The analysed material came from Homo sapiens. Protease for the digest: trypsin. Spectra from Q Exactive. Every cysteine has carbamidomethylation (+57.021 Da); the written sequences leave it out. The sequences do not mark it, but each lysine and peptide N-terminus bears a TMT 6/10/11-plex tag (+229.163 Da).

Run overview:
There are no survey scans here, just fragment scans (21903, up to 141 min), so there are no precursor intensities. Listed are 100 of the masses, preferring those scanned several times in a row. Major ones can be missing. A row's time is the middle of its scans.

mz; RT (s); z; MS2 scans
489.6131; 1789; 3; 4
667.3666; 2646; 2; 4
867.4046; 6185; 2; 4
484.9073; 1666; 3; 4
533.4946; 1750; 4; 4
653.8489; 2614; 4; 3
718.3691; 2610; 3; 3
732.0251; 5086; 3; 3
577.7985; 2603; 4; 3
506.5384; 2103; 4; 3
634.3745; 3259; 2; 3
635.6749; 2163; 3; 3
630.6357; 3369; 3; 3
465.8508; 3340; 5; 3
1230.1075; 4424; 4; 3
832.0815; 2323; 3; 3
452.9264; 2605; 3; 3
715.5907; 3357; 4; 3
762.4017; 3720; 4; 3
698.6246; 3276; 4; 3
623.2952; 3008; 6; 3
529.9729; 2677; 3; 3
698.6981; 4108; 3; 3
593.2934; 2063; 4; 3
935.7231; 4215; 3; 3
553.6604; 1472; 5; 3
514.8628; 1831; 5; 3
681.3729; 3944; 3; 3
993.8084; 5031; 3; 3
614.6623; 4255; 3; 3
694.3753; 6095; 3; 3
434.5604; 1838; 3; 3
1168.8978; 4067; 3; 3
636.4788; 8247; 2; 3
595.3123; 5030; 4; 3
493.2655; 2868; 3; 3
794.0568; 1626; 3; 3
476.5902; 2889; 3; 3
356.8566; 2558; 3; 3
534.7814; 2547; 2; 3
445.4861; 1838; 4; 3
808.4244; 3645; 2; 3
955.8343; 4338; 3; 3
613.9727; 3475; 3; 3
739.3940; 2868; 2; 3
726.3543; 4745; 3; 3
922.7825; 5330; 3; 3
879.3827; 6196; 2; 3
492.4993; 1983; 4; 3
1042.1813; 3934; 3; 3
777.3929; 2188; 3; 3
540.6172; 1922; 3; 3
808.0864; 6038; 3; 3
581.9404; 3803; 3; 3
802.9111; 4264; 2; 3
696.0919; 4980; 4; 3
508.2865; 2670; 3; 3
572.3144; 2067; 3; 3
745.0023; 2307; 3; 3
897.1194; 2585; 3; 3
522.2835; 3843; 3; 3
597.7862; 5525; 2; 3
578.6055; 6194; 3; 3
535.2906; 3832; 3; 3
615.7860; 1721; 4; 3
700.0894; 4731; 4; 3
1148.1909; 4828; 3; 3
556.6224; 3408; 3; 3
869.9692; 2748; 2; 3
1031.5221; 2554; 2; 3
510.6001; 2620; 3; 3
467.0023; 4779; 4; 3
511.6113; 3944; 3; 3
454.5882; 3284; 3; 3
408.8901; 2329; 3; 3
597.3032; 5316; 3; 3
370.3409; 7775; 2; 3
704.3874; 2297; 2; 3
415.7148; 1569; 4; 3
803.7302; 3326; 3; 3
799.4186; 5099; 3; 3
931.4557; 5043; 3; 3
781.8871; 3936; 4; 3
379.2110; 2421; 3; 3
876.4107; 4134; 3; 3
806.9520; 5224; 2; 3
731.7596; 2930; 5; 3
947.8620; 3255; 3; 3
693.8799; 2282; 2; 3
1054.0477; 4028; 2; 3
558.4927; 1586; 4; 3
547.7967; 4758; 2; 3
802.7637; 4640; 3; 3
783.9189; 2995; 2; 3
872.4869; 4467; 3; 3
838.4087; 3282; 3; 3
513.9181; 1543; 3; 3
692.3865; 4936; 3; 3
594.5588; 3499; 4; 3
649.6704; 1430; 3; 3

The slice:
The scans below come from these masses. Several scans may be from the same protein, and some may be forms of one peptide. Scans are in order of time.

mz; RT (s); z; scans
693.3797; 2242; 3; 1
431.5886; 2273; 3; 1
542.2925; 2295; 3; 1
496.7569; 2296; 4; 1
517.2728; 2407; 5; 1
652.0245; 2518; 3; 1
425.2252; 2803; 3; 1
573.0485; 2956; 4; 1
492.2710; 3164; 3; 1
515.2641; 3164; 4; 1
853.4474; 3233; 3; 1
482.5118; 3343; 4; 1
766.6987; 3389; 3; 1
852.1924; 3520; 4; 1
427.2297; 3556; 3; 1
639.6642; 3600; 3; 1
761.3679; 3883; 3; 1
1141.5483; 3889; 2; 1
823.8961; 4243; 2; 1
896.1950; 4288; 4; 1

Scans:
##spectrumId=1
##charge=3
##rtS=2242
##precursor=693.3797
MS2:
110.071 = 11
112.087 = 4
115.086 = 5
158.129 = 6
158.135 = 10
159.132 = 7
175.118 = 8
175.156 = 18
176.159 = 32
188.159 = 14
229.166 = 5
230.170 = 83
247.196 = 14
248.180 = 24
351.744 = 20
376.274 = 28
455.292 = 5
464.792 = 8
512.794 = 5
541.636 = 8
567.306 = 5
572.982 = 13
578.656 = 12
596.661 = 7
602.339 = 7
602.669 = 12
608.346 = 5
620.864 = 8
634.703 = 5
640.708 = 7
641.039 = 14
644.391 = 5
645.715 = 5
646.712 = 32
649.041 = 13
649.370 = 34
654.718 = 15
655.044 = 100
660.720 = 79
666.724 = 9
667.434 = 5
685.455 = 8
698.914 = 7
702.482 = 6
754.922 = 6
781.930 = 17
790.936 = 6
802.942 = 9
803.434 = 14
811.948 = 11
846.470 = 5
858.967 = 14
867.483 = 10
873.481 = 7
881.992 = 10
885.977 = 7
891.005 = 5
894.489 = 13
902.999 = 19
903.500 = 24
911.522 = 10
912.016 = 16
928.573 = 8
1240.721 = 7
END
Ions assigned:
230.17,whole tag
660.72,p-H3PO4³⁺
376.27,y1
351.74,y4²⁺
802.94,b12-H3PO4²⁺
685.46,y4-NH3
928.57,y6
464.79,y6²⁺
620.86,y9²⁺
698.91,y10²⁺
1240.72,y9
754.92,y11-NH3²⁺
702.48,y4
455.29,b2-H3PO4
112.09,immonium R-NH3
Rank 1: S(+79.97)RERPSQPEGLRK (confidence 0.98)
Protein: Eukaryotic translation initiation factor 4 gamma 1 (EIF4G1, Q04637)

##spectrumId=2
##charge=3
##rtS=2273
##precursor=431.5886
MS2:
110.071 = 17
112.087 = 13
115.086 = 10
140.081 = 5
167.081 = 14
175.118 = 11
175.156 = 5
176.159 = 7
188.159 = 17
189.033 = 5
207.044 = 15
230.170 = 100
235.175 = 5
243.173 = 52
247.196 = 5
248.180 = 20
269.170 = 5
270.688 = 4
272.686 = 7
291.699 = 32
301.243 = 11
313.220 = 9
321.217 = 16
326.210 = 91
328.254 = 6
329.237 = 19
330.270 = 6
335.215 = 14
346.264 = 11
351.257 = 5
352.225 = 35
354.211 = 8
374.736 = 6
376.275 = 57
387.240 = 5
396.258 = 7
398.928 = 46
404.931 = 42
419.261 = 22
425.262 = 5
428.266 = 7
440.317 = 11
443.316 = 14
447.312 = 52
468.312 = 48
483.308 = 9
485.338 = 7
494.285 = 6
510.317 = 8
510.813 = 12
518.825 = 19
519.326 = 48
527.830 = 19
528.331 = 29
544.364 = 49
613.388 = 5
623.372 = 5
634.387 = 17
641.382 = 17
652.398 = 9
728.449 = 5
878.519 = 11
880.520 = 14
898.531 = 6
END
Ions assigned:
230.17,whole tag
326.21,b4-H3PO4²⁺
376.28,y1
447.31,y2
243.17,b2²⁺
544.36,y3
468.31,b2-NH3
398.93,p-H3PO4³⁺
291.70,b3²⁺
329.24,b1
112.09,immonium R-NH3
301.24,a1
272.69,y3²⁺
485.34,b2
374.74,b5-H3PO4²⁺
613.39,y4-H3PO4
Rank 1: VRPS(+79.97)PAK (confidence 0.99)
Protein: Telomeric repeat-binding factor 2-interacting protein 1 (TERF2IP, Q9NYB0)

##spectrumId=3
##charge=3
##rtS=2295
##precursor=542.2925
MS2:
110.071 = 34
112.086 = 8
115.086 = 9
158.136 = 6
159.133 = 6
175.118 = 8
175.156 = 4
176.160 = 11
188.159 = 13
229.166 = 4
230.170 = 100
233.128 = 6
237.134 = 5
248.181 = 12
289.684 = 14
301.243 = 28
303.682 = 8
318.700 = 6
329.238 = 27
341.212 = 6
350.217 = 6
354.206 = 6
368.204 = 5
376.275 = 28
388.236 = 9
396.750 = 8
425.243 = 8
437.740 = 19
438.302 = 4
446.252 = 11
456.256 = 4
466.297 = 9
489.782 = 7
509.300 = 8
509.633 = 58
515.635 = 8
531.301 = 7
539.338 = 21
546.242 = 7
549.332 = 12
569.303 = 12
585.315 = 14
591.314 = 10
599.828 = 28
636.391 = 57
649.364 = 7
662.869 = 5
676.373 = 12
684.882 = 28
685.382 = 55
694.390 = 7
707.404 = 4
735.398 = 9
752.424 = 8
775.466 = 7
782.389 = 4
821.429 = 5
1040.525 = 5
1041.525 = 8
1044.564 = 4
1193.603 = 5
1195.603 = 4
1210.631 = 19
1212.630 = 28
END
Ions assigned:
230.17,whole tag
509.63,p-H3PO4³⁺
636.39,y3
110.07,immonium H
599.83,y8-H3PO4²⁺
301.24,a1
376.28,y1
329.24,b1
539.34,y2
549.33,b3-H3PO4
446.25,b6-H3PO4²⁺
388.24,y4-NH3²⁺
466.30,b2
735.40,b5-H3PO4
396.75,y4²⁺
112.09,immonium R-NH3
303.68,b4-H3PO4²⁺
775.47,y4-NH3
489.78,y6²⁺
531.30,y7-H3PO4²⁺
318.70,y3²⁺
368.20,b5-H3PO4²⁺
438.30,a2
Rank 1: VHT(+79.97)GERPYK (confidence 0.99)
Protein: Zinc finger protein 219 (ZNF219, Q9P2Y4) (or a close relative)

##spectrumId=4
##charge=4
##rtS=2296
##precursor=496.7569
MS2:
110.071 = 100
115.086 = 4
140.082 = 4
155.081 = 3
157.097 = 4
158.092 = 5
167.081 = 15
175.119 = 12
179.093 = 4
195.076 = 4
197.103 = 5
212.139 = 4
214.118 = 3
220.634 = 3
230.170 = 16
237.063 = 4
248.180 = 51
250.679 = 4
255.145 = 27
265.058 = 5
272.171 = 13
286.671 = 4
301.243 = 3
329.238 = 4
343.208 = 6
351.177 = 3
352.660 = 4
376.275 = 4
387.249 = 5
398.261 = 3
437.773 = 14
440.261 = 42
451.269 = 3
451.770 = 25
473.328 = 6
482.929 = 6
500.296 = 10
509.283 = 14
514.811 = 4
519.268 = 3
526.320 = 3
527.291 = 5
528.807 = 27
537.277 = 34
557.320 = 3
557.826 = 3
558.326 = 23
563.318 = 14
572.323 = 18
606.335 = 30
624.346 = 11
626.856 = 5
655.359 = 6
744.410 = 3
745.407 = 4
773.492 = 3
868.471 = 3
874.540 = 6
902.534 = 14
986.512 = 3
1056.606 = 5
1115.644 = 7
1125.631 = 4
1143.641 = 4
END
Ions assigned: none
Rank 1: no reliable match

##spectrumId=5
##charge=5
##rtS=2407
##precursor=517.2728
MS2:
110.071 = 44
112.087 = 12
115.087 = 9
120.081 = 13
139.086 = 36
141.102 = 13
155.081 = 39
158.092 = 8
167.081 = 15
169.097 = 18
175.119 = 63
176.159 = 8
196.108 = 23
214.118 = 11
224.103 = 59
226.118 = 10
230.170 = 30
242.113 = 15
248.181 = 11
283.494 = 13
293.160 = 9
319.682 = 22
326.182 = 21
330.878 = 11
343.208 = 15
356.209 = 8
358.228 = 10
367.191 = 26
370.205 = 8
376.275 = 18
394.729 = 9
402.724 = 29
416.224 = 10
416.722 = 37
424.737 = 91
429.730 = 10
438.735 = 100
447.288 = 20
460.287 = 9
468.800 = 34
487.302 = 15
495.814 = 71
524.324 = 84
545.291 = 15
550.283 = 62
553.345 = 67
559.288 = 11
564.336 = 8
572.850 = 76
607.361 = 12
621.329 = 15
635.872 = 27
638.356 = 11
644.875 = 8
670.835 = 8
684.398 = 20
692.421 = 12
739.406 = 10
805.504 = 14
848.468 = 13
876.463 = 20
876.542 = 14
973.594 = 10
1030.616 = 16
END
Ions assigned:
438.74,b5²⁺
524.32,y10²⁺
572.85,y11²⁺
495.81,y9²⁺
553.35,y5
175.12,y1
550.28,b8-H2O²⁺
224.10,int PGS-H2O
110.07,immonium H
155.08,int PG
230.17,whole tag
635.87,y13-H3PO4²⁺
319.68,b3²⁺
326.18,y3-NH3
876.46,b5
447.29,y8²⁺
684.40,y14-H3PO4²⁺
169.10,int PA
1030.62,y10-NH3
487.30,y9-NH3²⁺
621.33,b3-NH3
242.11,int PGS
343.21,y3
876.54,y8-NH3
805.50,y7-NH3
848.47,a5
141.10,int PA-CO
692.42,y6-NH3
607.36,y12-H3PO4²⁺
112.09,immonium R-NH3
638.36,b3
559.29,b8²⁺
330.88,y9³⁺
973.59,y9-NH3
429.73,b5-H2O²⁺
226.12,int GPA
739.41,b4
158.09,y1-NH3
370.21,b4²⁺
670.84,b11-H3PO4²⁺
564.34,y11-NH3²⁺
Rank 1: HRDTHPGSPGS(+79.97)PGPALRPLPAR (confidence 0.95)
Protein: Zinc finger protein 444 (ZNF444, Q8N0Y2)

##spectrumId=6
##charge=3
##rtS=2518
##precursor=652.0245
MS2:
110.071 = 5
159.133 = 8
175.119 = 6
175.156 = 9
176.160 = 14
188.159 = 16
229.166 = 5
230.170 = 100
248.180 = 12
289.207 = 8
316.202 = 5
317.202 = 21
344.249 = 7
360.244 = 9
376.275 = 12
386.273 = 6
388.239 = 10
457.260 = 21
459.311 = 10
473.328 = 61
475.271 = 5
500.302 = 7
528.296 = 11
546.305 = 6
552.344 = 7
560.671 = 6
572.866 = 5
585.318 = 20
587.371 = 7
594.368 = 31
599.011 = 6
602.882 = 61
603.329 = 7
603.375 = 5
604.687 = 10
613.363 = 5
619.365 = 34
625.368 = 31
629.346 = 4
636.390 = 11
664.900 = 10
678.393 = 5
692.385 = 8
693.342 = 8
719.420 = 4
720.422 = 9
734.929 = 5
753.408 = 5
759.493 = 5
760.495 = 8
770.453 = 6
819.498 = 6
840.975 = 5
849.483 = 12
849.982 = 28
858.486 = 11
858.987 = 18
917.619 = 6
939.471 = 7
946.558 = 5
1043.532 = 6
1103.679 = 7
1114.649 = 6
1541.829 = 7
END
Ions assigned:
230.17,whole tag
473.33,y2
619.37,p-H3PO4³⁺
317.20,b1
457.26,b3-H3PO4
585.32,b5-H3PO4
376.28,y1
528.30,b4-H3PO4
636.39,y8²⁺
388.24,b2
459.31,y4²⁺
664.90,y9²⁺
360.24,a2
692.39,b11-H3PO4²⁺
289.21,a1
939.47,b9-H3PO4
552.34,y6²⁺
1103.68,y6
917.62,y4
770.45,y12-H3PO4²⁺
753.41,b7-H3PO4
734.93,y11-H3PO4²⁺
Rank 1: SAS(+79.97)AGPAGESKPK (confidence 0.99)
Protein: E3 ubiquitin-protein ligase RNF10 (RNF10, Q8N5U6)

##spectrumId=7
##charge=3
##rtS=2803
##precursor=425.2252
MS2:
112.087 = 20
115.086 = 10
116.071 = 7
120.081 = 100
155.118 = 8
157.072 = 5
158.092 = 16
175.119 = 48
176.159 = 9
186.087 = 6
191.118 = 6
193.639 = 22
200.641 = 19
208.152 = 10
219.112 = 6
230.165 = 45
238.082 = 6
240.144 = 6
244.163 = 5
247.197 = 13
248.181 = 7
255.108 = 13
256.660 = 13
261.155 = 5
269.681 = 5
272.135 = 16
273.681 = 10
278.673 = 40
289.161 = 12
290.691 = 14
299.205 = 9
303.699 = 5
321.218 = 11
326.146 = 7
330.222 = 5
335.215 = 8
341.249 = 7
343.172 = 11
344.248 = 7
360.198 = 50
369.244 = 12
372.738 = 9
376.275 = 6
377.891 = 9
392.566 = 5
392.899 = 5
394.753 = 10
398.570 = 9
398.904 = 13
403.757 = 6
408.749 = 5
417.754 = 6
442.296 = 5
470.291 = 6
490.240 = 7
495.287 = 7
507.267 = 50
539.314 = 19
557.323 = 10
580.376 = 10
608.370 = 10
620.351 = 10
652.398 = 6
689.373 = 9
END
Ions assigned:
120.08,immonium F
360.20,y3
507.27,y4
175.12,y1
278.67,b3-H3PO4²⁺
193.64,b1²⁺
112.09,immonium R-NH3
272.14,y2-NH3
158.09,y1-NH3
289.16,y2
343.17,y3-NH3
620.35,y5
689.37,y6-H3PO4
335.22,b4-H3PO4²⁺
490.24,y4-NH3
191.12,int FA-CO
470.29,b2-NH3
219.11,int FA
186.09,int AN
408.75,b5-H3PO4²⁺
244.16,b2²⁺
392.90,p-H3PO4³⁺+i
392.57,p-H3PO4³⁺
Rank 1: RTS(+79.97)LFANR (confidence 0.98)
Protein: Arf-GAP with GTPase, ANK repeat and PH domain-containing protein 2 (AGAP2, Q99490)

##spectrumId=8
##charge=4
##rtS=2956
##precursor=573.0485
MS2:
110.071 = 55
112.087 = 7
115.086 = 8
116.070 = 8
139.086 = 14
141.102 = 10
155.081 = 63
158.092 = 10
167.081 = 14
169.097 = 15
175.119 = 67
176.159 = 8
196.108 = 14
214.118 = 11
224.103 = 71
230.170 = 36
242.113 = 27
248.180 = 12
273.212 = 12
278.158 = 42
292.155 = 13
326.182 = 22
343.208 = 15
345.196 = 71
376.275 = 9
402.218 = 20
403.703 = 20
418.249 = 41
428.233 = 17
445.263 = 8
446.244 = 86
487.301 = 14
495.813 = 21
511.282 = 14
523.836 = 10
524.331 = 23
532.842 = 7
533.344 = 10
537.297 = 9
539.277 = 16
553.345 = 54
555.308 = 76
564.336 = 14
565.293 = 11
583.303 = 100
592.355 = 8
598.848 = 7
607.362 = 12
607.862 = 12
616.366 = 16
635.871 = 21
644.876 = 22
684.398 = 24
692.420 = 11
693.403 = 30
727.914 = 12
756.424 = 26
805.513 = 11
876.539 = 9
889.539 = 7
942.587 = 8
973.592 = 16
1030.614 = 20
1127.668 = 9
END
Against scan 5, the neutral mass is about 293.16 Da lighter. Recurring here: that scan's y1, y3, y5 and y9²⁺. Shifted by that mass, divided by the ion's charge: scan 5's b3 to 345.20 (b1 here), b4 to 446.24 (b2 here), b5 to 583.30 (b3 here), b5²⁺ to 292.16 (b3²⁺ here).
Ions assigned:
583.30,b3
446.24,b2
555.31,a3
224.10,int PGS-H2O
345.20,b1
175.12,y1
155.08,int PG
110.07,immonium H
553.35,y5
418.25,a2
230.17,whole tag
693.40,y14²⁺
242.11,int PGS
756.42,y16-H3PO4²⁺
684.40,y14-H2O²⁺
326.18,y3-NH3
644.88,y13²⁺
495.81,y9²⁺
635.87,y13-H2O²⁺
403.70,b6-H3PO4²⁺
1030.61,y10-NH3
428.23,b2-H2O
973.59,y9-NH3
616.37,y12²⁺
169.10,int PA
343.21,y3
487.30,y9-NH3²⁺
564.34,y11-NH3²⁺
292.16,b3²⁺
607.86,y12-H2O²⁺+i
727.91,y15-H3PO4²⁺
607.36,y12-H2O²⁺
692.42,y6-NH3
565.29,b3-H2O
158.09,y1-NH3
141.10,int PA-CO
876.54,y8-NH3
1127.67,y11-NH3
592.36,int PGPALR
112.09,immonium R-NH3
Rank 1: DTHPGS(+79.97)PGSPGPALRPLPAR (confidence 0.95)
Protein: Zinc finger protein 444 (ZNF444, Q8N0Y2)

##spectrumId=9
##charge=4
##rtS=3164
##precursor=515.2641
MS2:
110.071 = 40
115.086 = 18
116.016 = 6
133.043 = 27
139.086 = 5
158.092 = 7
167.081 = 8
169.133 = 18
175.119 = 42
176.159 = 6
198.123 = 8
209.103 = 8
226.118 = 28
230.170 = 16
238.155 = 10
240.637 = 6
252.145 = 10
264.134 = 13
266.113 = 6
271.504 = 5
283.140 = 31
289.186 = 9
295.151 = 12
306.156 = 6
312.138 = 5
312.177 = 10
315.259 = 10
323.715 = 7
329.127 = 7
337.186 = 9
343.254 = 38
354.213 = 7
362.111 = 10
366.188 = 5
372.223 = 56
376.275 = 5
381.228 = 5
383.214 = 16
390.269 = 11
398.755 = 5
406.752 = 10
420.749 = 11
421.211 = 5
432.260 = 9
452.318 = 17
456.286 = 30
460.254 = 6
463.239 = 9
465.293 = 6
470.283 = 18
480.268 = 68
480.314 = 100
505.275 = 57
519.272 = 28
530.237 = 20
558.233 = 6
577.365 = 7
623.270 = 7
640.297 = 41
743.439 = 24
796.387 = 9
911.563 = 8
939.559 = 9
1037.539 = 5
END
Ions assigned:
480.31,b2
480.27,y4
372.22,b5-H3PO4²⁺
175.12,y1
640.30,y5
110.07,immonium H
343.25,b1
283.14,int PQG
519.27,b7²⁺
226.12,int PQ
133.04,immonium C(cam)
743.44,b5-H3PO4
470.28,b7-H3PO4²⁺
452.32,a2
383.21,y3
230.17,whole tag
295.15,y2-NH3
420.75,b6-H3PO4²⁺
315.26,a1
362.11,int PPS(+79.97)
312.18,y2
463.24,y4-NH3
796.39,y7
289.19,b3²⁺
939.56,b7-H3PO4
209.10,int AH
198.12,int PQ-CO
158.09,y1-NH3
623.27,y5-NH3
577.37,b3
329.13,int CPA
240.64,y4²⁺
558.23,int PPS(+79.97)PV
306.16,int PAH
366.19,y3-NH3
421.21,b5²⁺
312.14,y5-NH3²⁺
1037.54,b7
Rank 1: LHPPS(+79.97)PVPQGVCPAHR (confidence 0.99)
Protein: E3 ubiquitin-protein ligase TRIM11 (TRIM11, Q96F44)

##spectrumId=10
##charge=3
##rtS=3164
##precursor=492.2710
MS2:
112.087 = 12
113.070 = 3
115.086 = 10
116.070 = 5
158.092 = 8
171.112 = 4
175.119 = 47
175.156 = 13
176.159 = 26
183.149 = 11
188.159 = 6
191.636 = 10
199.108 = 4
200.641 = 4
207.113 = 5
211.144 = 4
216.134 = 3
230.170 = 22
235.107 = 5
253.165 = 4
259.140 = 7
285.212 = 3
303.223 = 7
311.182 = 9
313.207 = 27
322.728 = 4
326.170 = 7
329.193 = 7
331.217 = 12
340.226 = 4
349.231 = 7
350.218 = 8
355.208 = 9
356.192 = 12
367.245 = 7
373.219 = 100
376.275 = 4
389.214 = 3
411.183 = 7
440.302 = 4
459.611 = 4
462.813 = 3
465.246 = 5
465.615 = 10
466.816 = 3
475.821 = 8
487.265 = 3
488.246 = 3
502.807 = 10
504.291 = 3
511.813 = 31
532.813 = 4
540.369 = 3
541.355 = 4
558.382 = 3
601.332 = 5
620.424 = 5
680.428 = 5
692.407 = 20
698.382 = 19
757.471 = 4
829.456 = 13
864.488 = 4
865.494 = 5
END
Ions assigned:
373.22,y3
175.12,y1
230.17,whole tag
692.41,int PLRPLD
698.38,y6
112.09,immonium R-NH3
356.19,y3-NH3
502.81,b7-H3PO4²⁺
355.21,y3-H2O
158.09,y1-NH3
326.17,int PLD
259.14,y2-NH3
367.25,int PLR
411.18,b1
601.33,y5
459.61,p-H3PO4³⁺
532.81,y9²⁺
340.23,b4-H3PO4²⁺
488.25,y4
389.21,b4²⁺
Rank 1: T(+79.97)PLRPLDPTR (confidence 0.99)
Protein: Eukaryotic translation initiation factor 4 gamma 1 (EIF4G1, Q04637)

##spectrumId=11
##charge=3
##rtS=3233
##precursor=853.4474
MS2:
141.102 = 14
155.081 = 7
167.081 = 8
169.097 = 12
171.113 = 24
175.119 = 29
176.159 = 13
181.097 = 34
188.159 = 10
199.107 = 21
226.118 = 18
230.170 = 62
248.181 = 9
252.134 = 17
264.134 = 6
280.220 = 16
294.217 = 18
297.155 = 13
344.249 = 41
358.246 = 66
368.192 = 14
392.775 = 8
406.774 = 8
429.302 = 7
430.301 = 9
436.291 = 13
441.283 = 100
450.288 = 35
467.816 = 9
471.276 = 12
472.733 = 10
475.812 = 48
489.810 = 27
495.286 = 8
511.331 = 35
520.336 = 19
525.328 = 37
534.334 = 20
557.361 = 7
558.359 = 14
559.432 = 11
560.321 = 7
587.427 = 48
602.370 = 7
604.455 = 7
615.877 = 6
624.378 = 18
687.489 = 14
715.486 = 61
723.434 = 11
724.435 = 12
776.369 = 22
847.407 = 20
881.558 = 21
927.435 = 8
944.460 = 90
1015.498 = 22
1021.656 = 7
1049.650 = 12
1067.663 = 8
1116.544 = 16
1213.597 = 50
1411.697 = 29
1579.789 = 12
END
Ions assigned:
441.28,b4-H3PO4²⁺
944.46,y9
358.25,b2²⁺
230.17,whole tag
715.49,b2
1213.60,y12
587.43,b1
525.33,b6-H3PO4²⁺
181.10,int PT-H2O
1411.70,y14
175.12,y1
489.81,b5-H3PO4²⁺
171.11,int PT-CO
776.37,y7
1015.50,y10
199.11,int PT
881.56,b4-H3PO4
847.41,y8
624.38,b8-H3PO4²⁺
226.12,int QP
294.22,b1²⁺
1116.54,y11
687.49,a2
141.10,int PA-CO
368.19,int PAGAA
297.16,int APAG
169.10,int PA
1579.79,y16
1049.65,b6-H3PO4
559.43,a1
723.43,b10-H3PO4²⁺
472.73,y9²⁺
927.44,y9-NH3
406.77,b3²⁺
Rank 1: KQPS(+79.97)PAPTPTAPAGAACLER (confidence 0.99)
Protein: Transcription regulator protein BACH2 (BACH2, Q9BYV9)

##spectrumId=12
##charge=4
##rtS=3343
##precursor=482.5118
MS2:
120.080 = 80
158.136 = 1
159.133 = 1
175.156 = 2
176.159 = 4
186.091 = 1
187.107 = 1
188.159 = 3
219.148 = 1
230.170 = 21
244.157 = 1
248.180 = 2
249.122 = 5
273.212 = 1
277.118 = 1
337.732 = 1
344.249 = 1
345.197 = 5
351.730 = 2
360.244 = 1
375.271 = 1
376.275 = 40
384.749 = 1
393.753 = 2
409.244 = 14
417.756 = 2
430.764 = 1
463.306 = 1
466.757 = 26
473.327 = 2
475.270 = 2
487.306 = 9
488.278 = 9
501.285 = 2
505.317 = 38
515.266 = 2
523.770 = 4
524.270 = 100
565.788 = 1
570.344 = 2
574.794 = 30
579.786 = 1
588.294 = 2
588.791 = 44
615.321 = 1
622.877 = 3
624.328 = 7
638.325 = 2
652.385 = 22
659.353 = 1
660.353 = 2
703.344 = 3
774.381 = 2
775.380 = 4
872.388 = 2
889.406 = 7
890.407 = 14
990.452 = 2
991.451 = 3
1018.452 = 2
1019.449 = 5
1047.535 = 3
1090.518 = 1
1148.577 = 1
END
Ions assigned:
524.27,b5²⁺
120.08,immonium F
588.79,b6²⁺
376.28,y1
505.32,y2
466.76,b4²⁺
652.39,y3
230.17,whole tag
409.24,b3²⁺
487.31,y2-H2O
345.20,b1
249.12,int FE-CO
703.34,b8-NH3²⁺
1047.54,b5
351.73,b2²⁺
515.27,b5-H2O²⁺
638.33,b7²⁺
579.79,b6-H2O²⁺
244.16,y2-H2O²⁺
277.12,int FE
Rank 1: DKDDDEVFEK (confidence 0.99)
Protein: Eukaryotic translation initiation factor 4 gamma 1 (EIF4G1, Q04637)

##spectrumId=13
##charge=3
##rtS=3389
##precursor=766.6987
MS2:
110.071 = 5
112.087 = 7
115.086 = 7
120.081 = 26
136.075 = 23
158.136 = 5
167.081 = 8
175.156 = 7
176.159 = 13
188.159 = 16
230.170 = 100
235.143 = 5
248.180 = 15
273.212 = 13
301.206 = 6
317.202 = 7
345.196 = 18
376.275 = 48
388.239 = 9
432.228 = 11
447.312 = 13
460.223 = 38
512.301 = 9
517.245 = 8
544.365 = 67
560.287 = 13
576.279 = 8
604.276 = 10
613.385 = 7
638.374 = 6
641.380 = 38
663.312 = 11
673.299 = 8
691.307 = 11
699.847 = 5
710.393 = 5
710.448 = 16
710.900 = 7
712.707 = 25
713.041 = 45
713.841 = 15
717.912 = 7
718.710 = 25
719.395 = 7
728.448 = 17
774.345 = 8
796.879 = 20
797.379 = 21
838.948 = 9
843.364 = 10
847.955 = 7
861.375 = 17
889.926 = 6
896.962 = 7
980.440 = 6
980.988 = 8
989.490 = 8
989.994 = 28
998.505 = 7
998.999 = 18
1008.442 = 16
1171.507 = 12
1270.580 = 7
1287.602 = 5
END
Compared with scan 2, the neutral mass is about 1005.33 Da heavier. Recurring here: that scan's y1, y2 and y3.
Ions assigned:
230.17,whole tag
544.37,y3
376.28,y1
460.22,b2
120.08,immonium F
136.08,immonium Y
345.20,b1
861.38,b7-CH4SO
1008.44,b8-CH4SO
447.31,y2
1171.51,b9-CH4SO
663.31,a5
691.31,b5
432.23,a2
604.28,b4
774.35,b6-CH4SO
517.25,b3
576.28,a4
673.30,b5-H2O
317.20,a1
613.39,y4-H3PO4
112.09,immonium R-NH3
1270.58,b10-CH4SO
638.37,y9-H3PO4²⁺
Rank 1: DDGSSM(+15.99)SFYVRPS(+79.97)PAK (confidence 0.50); alternatively DDGSSM(+15.99)S(+79.97)FYVRPSPAK (confidence 0.35); alternatively DDGSSM(+15.99)SFY(+79.97)VRPSPAK (confidence 0.05)
Protein: Telomeric repeat-binding factor 2-interacting protein 1 (TERF2IP, Q9NYB0)

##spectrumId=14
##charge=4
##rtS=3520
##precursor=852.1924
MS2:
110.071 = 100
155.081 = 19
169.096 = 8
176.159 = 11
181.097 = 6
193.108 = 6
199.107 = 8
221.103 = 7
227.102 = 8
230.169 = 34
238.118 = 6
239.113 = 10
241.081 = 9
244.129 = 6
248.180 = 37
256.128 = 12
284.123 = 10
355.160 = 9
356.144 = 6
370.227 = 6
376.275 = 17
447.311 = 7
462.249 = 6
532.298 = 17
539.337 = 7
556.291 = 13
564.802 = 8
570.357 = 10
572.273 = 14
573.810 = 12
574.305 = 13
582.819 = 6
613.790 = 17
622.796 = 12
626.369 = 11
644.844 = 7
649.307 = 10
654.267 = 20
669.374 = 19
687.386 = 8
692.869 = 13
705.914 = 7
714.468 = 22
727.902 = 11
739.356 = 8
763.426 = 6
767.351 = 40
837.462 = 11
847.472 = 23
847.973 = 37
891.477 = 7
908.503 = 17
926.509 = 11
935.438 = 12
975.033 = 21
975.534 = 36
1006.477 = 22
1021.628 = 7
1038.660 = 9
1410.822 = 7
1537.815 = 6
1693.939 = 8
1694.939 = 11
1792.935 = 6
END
Ions assigned:
110.07,immonium H
767.35,b5
847.97,y15²⁺+i
975.53,y18²⁺+i
230.17,whole tag
847.47,y15²⁺
714.47,y5
1006.48,b8
975.03,y18²⁺
654.27,b4
155.08,int PG
669.37,b5-H3PO4
908.50,b8-H3PO4
613.79,b10-H2O²⁺
376.28,y1
572.27,b9²⁺
556.29,b4-H3PO4
256.13,int PGT
622.80,b10²⁺
935.44,b7
573.81,b10-H3PO4²⁺
626.37,y10-NH3²⁺
837.46,b7-H3PO4
926.51,y17²⁺
1694.94,y15+i
570.36,y9²⁺
239.11,int HT
649.31,b11-H2O²⁺
284.12,int PGE
1038.66,y8
355.16,int PGEA
169.10,int PA
739.36,a5
199.11,int TP
1693.94,y15
1410.82,y12
221.10,int HT-H2O
644.84,b12-H3PO4²⁺
705.91,y12²⁺
1021.63,y8-NH3
447.31,y2
181.10,int TP-H2O
244.13,int TAA
238.12,int PGT-H2O
370.23,b2-H3PO4
Rank 1: S(+79.97)AGELPAAHTAAAPGTPGEAAETPARPGLAK (confidence 0.99)
Protein: SH2B adapter protein 3 (SH2B3, Q9UQQ2)

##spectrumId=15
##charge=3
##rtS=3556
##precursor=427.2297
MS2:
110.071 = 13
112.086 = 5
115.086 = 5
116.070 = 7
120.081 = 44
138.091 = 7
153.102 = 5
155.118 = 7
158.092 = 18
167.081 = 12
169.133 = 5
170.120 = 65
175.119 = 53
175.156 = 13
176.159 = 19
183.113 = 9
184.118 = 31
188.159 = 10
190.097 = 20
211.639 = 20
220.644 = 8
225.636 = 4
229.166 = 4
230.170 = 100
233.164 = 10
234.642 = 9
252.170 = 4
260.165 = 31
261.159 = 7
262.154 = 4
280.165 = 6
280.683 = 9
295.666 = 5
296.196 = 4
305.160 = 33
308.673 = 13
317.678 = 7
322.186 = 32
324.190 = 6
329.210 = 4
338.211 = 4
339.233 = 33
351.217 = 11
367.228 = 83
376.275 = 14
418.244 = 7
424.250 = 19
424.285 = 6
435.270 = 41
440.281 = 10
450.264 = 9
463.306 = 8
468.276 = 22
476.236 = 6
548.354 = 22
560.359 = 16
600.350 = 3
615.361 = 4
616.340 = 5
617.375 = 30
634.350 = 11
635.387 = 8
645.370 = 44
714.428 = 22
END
Ions assigned:
230.17,whole tag
367.23,b1
175.12,y1
120.08,immonium F
435.27,y3
305.16,y2-NH3
339.23,a1
322.19,y2
184.12,b1²⁺
617.38,y5-H3PO4
468.28,b2
714.43,y6-H3PO4
548.35,y4
158.09,y1-NH3
110.07,immonium H
634.35,b4-H3PO4
233.16,int IF-CO
440.28,a2
450.26,b2-H2O
234.64,b2²⁺
418.24,y3-NH3
317.68,b4-H3PO4²⁺
261.16,int IF
112.09,immonium R-NH3
225.64,b2-H2O²⁺
Rank 1: HTPS(+79.97)IIFR (confidence 0.98)
Protein: Transmembrane gamma-carboxyglutamic acid protein 4 (PRRG4, Q9BZD6)

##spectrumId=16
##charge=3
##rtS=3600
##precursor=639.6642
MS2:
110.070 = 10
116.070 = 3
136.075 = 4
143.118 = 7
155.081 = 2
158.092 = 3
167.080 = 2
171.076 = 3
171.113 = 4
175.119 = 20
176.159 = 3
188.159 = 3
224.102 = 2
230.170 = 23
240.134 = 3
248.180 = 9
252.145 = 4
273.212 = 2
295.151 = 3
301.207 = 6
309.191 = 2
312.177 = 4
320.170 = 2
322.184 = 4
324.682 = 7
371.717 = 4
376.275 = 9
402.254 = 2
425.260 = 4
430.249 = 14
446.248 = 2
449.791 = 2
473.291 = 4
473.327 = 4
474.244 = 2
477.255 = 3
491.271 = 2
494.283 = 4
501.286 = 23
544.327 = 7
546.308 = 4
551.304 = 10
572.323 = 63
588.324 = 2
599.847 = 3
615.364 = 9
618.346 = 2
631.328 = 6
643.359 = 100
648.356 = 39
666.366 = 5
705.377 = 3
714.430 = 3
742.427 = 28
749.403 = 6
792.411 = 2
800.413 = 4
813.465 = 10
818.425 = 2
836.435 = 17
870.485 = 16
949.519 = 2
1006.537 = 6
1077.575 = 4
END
Ions assigned:
643.36,b5
572.32,b4
648.36,y6-H3PO4
742.43,b6
501.29,b3
230.17,whole tag
175.12,y1
836.44,y8-H3PO4
870.49,b8
430.25,b2
551.30,y5-H3PO4
110.07,immonium H
813.47,b7
615.36,a5
324.68,y6-H3PO4²⁺
143.12,int AV-CO
544.33,a4
301.21,b1
749.40,y7-H3PO4
1006.54,y10-H3PO4
171.11,int AV
473.29,a3
312.18,y2
1077.58,y11-H3PO4
494.28,y4-H3PO4
425.26,y3
714.43,a6
158.09,y1-NH3
295.15,y2-NH3
402.25,a2
949.52,y9-H3PO4
155.08,int PG
273.21,a1
Rank 1: AEAAAVAGLSTPGS(+79.97)LHR (confidence 0.95)
Protein: Arf-GAP with GTPase, ANK repeat and PH domain-containing protein 2 (AGAP2, Q99490)

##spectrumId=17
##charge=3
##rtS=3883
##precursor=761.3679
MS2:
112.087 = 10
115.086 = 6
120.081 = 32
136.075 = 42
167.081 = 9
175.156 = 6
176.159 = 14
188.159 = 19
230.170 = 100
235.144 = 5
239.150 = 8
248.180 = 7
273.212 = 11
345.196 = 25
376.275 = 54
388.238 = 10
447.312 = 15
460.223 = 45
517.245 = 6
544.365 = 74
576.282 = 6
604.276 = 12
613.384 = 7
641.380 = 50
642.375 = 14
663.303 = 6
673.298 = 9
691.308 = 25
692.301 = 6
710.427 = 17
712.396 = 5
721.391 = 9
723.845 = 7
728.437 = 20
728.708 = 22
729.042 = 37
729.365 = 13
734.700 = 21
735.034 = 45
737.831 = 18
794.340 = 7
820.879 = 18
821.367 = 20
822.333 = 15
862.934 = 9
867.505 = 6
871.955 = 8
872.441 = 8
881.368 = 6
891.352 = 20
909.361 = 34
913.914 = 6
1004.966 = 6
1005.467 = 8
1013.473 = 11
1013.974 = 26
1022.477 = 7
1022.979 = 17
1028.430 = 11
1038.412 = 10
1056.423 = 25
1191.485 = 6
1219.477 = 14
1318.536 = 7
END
Against scan 2, this peptide measures about 989.34 Da heavier. Shared peaks include that scan's y1, y2 and y3.
Ions assigned:
230.17,whole tag
544.37,y3
376.28,y1
460.22,b2
136.08,immonium Y
729.04,p-H3PO4³⁺+i
120.08,immonium F
691.31,b5
345.20,b1
728.71,p-H3PO4³⁺
820.88,b13-H3PO4²⁺
447.31,y2
604.28,b4
112.09,immonium R-NH3
673.30,b5-H2O
613.38,y4-H3PO4
517.25,b3
576.28,a4
Rank 1: DDGSSMSFYVRPS(+79.97)PAK (confidence 0.80); alternatively DDGSSMS(+79.97)FYVRPSPAK (confidence 0.15)
Protein: Telomeric repeat-binding factor 2-interacting protein 1 (TERF2IP, Q9NYB0)

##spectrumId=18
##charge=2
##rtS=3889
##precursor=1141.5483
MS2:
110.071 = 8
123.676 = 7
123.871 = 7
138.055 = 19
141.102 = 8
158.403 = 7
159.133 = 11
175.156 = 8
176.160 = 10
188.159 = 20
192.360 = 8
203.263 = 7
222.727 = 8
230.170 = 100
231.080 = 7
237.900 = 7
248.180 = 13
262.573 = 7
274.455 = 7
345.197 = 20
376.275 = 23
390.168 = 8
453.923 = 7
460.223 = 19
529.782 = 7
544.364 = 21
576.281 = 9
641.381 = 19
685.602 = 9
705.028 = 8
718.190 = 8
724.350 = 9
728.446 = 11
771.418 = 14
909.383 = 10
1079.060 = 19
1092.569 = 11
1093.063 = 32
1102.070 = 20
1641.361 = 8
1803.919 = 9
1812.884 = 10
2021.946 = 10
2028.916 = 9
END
Ions assigned:
230.17,whole tag
376.28,y1
544.36,y3
345.20,b1
460.22,b2
1092.57,p-H3PO4²⁺
728.45,y5
909.38,b7
Rank 1: DDGSSMSFY(+79.97)VRPSPAK (confidence 0.70); alternatively DDGSSMSFYVRPS(+79.97)PAK (confidence 0.05); alternatively DDGS(+79.97)SMSFYVRPSPAK (confidence 0.05); alternatively DDGSS(+79.97)MSFYVRPSPAK (confidence 0.05)
Protein: Telomeric repeat-binding factor 2-interacting protein 1 (TERF2IP, Q9NYB0)

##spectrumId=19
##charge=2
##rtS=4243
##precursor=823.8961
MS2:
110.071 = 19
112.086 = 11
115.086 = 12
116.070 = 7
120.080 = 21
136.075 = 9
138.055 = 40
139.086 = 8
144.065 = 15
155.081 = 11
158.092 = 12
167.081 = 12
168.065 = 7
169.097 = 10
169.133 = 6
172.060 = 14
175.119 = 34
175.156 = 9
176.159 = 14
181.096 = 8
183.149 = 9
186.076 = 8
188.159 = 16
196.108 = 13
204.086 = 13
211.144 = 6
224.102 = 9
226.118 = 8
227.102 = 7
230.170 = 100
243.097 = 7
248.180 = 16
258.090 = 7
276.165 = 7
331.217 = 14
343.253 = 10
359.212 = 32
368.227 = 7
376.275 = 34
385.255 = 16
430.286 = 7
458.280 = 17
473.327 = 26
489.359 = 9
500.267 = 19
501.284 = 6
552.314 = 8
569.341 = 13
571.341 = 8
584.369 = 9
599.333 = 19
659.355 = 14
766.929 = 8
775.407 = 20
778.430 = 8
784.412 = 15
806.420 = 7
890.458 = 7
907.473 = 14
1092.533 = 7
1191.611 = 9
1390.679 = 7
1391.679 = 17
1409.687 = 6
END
Ions assigned:
230.17,whole tag
175.12,y1
359.21,b1
120.08,immonium F
458.28,b2
385.26,y3
331.22,a1
907.47,b6
659.36,b4
158.09,y1-NH3
112.09,immonium R-NH3
778.43,a5
806.42,b5
430.29,a2
368.23,y3-NH3
Rank 1: EVSNFTMGS(+79.97)PLR (confidence 0.95)
Protein: Transcription regulator protein BACH2 (BACH2, Q9BYV9)

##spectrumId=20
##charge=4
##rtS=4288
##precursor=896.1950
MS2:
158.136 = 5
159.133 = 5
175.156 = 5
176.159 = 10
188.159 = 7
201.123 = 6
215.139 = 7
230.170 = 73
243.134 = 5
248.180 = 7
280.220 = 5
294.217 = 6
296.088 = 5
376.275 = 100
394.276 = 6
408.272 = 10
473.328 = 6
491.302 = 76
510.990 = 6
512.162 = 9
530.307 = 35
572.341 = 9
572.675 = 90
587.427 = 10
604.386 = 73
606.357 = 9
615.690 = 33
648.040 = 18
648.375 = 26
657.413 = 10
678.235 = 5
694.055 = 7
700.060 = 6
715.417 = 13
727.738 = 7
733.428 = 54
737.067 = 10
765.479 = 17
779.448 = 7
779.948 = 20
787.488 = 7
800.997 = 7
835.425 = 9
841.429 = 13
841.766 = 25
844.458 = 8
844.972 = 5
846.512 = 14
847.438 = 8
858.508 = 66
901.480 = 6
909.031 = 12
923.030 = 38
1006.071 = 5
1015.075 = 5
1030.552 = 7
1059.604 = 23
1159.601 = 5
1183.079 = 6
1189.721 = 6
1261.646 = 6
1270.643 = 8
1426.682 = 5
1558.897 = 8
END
Ions assigned:
376.28,y1
572.68,b9³⁺
491.30,y2
230.17,whole tag
604.39,y3
858.51,b9²⁺
733.43,y4
923.03,b10²⁺
530.31,b5²⁺
615.69,b10³⁺
648.38,b11³⁺+i
1059.60,b5
648.04,b11³⁺
765.48,b7²⁺
846.51,y5
715.42,y4-H2O
657.41,int DLKA
408.27,b3²⁺
587.43,b1
1030.55,y7-H3PO4
801.00,b8²⁺
215.14,int LE-CO
294.22,b1²⁺
1006.07,b12-H2O²⁺
243.13,int LE
1015.08,b12²⁺
1159.60,y8-H3PO4
Rank 1: KVEEDLKADEPSS(+79.97)EES(+79.97)DLEIDK (confidence 0.50); alternatively KVEEDLKADEPS(+79.97)SEES(+79.97)DLEIDK (confidence 0.40)
Protein: Hsc70-interacting protein (ST13, P50502) (or a close relative)

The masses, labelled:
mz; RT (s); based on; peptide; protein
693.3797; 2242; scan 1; S(+79.97)RERPSQPEGLRK; EIF4G1
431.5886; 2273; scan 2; VRPS(+79.97)PAK; TERF2IP
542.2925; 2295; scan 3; VHT(+79.97)GERPYK; ZNF219 (or a close relative)
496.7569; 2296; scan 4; not assigned; -
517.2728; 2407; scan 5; HRDTHPGSPGS(+79.97)PGPALRPLPAR; ZNF444
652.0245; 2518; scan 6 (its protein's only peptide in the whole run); SAS(+79.97)AGPAGESKPK; RNF10 (rests on one peptide)
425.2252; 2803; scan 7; RTS(+79.97)LFANR; AGAP2
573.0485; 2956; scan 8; DTHPGS(+79.97)PGSPGPALRPLPAR; ZNF444
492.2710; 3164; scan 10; T(+79.97)PLRPLDPTR; EIF4G1
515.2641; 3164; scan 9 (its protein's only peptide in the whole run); LHPPS(+79.97)PVPQGVCPAHR; TRIM11 (rests on one peptide)
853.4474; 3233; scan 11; KQPS(+79.97)PAPTPTAPAGAACLER; BACH2
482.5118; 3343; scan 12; DKDDDEVFEK; EIF4G1
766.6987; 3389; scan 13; DDGSSM(+15.99)SFYVRPS(+79.97)PAK (site uncertain); TERF2IP
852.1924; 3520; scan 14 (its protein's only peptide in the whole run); S(+79.97)AGELPAAHTAAAPGTPGEAAETPARPGLAK; SH2B3 (rests on one peptide)
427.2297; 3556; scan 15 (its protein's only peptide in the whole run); HTPS(+79.97)IIFR; PRRG4 (rests on one peptide)
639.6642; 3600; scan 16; AEAAAVAGLSTPGS(+79.97)LHR; AGAP2
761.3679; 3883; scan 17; DDGSSMSFYVRPS(+79.97)PAK (site uncertain); TERF2IP
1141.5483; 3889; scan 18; DDGSSMSFY(+79.97)VRPSPAK (site uncertain); TERF2IP
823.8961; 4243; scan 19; EVSNFTMGS(+79.97)PLR; BACH2
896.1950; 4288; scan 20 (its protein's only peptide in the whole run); KVEEDLKADEPSS(+79.97)EES(+79.97)DLEIDK (site uncertain); ST13 (or a close relative) (rests on one peptide)

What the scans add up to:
- Scans 1, 10 and 12: 3 peptides of Eukaryotic translation initiation factor 4 gamma 1 (EIF4G1, Q04637). These scans cover residues 647-656, 854-863 and 1194-1206 of its 1599 residues.
- Scans 2, 13, 17 and 18: 2 peptides of Telomeric repeat-binding factor 2-interacting protein 1 (TERF2IP, Q9NYB0). These scans cover residues 24-39 of its 399 residues.
- Scans 5 and 8: 2 peptides of Zinc finger protein 444 (ZNF444, Q8N0Y2). These scans cover residues 225-246 of its 327 residues.
- Scans 7 and 16: 2 peptides of Arf-GAP with GTPase, ANK repeat and PH domain-containing protein 2 (AGAP2, Q99490). These scans cover residues 625-641 and 646-653 of its 1192 residues.
- Scans 11 and 19: 2 peptides of Transcription regulator protein BACH2 (BACH2, Q9BYV9). These scans cover residues 312-331 and 401-412 of its 841 residues.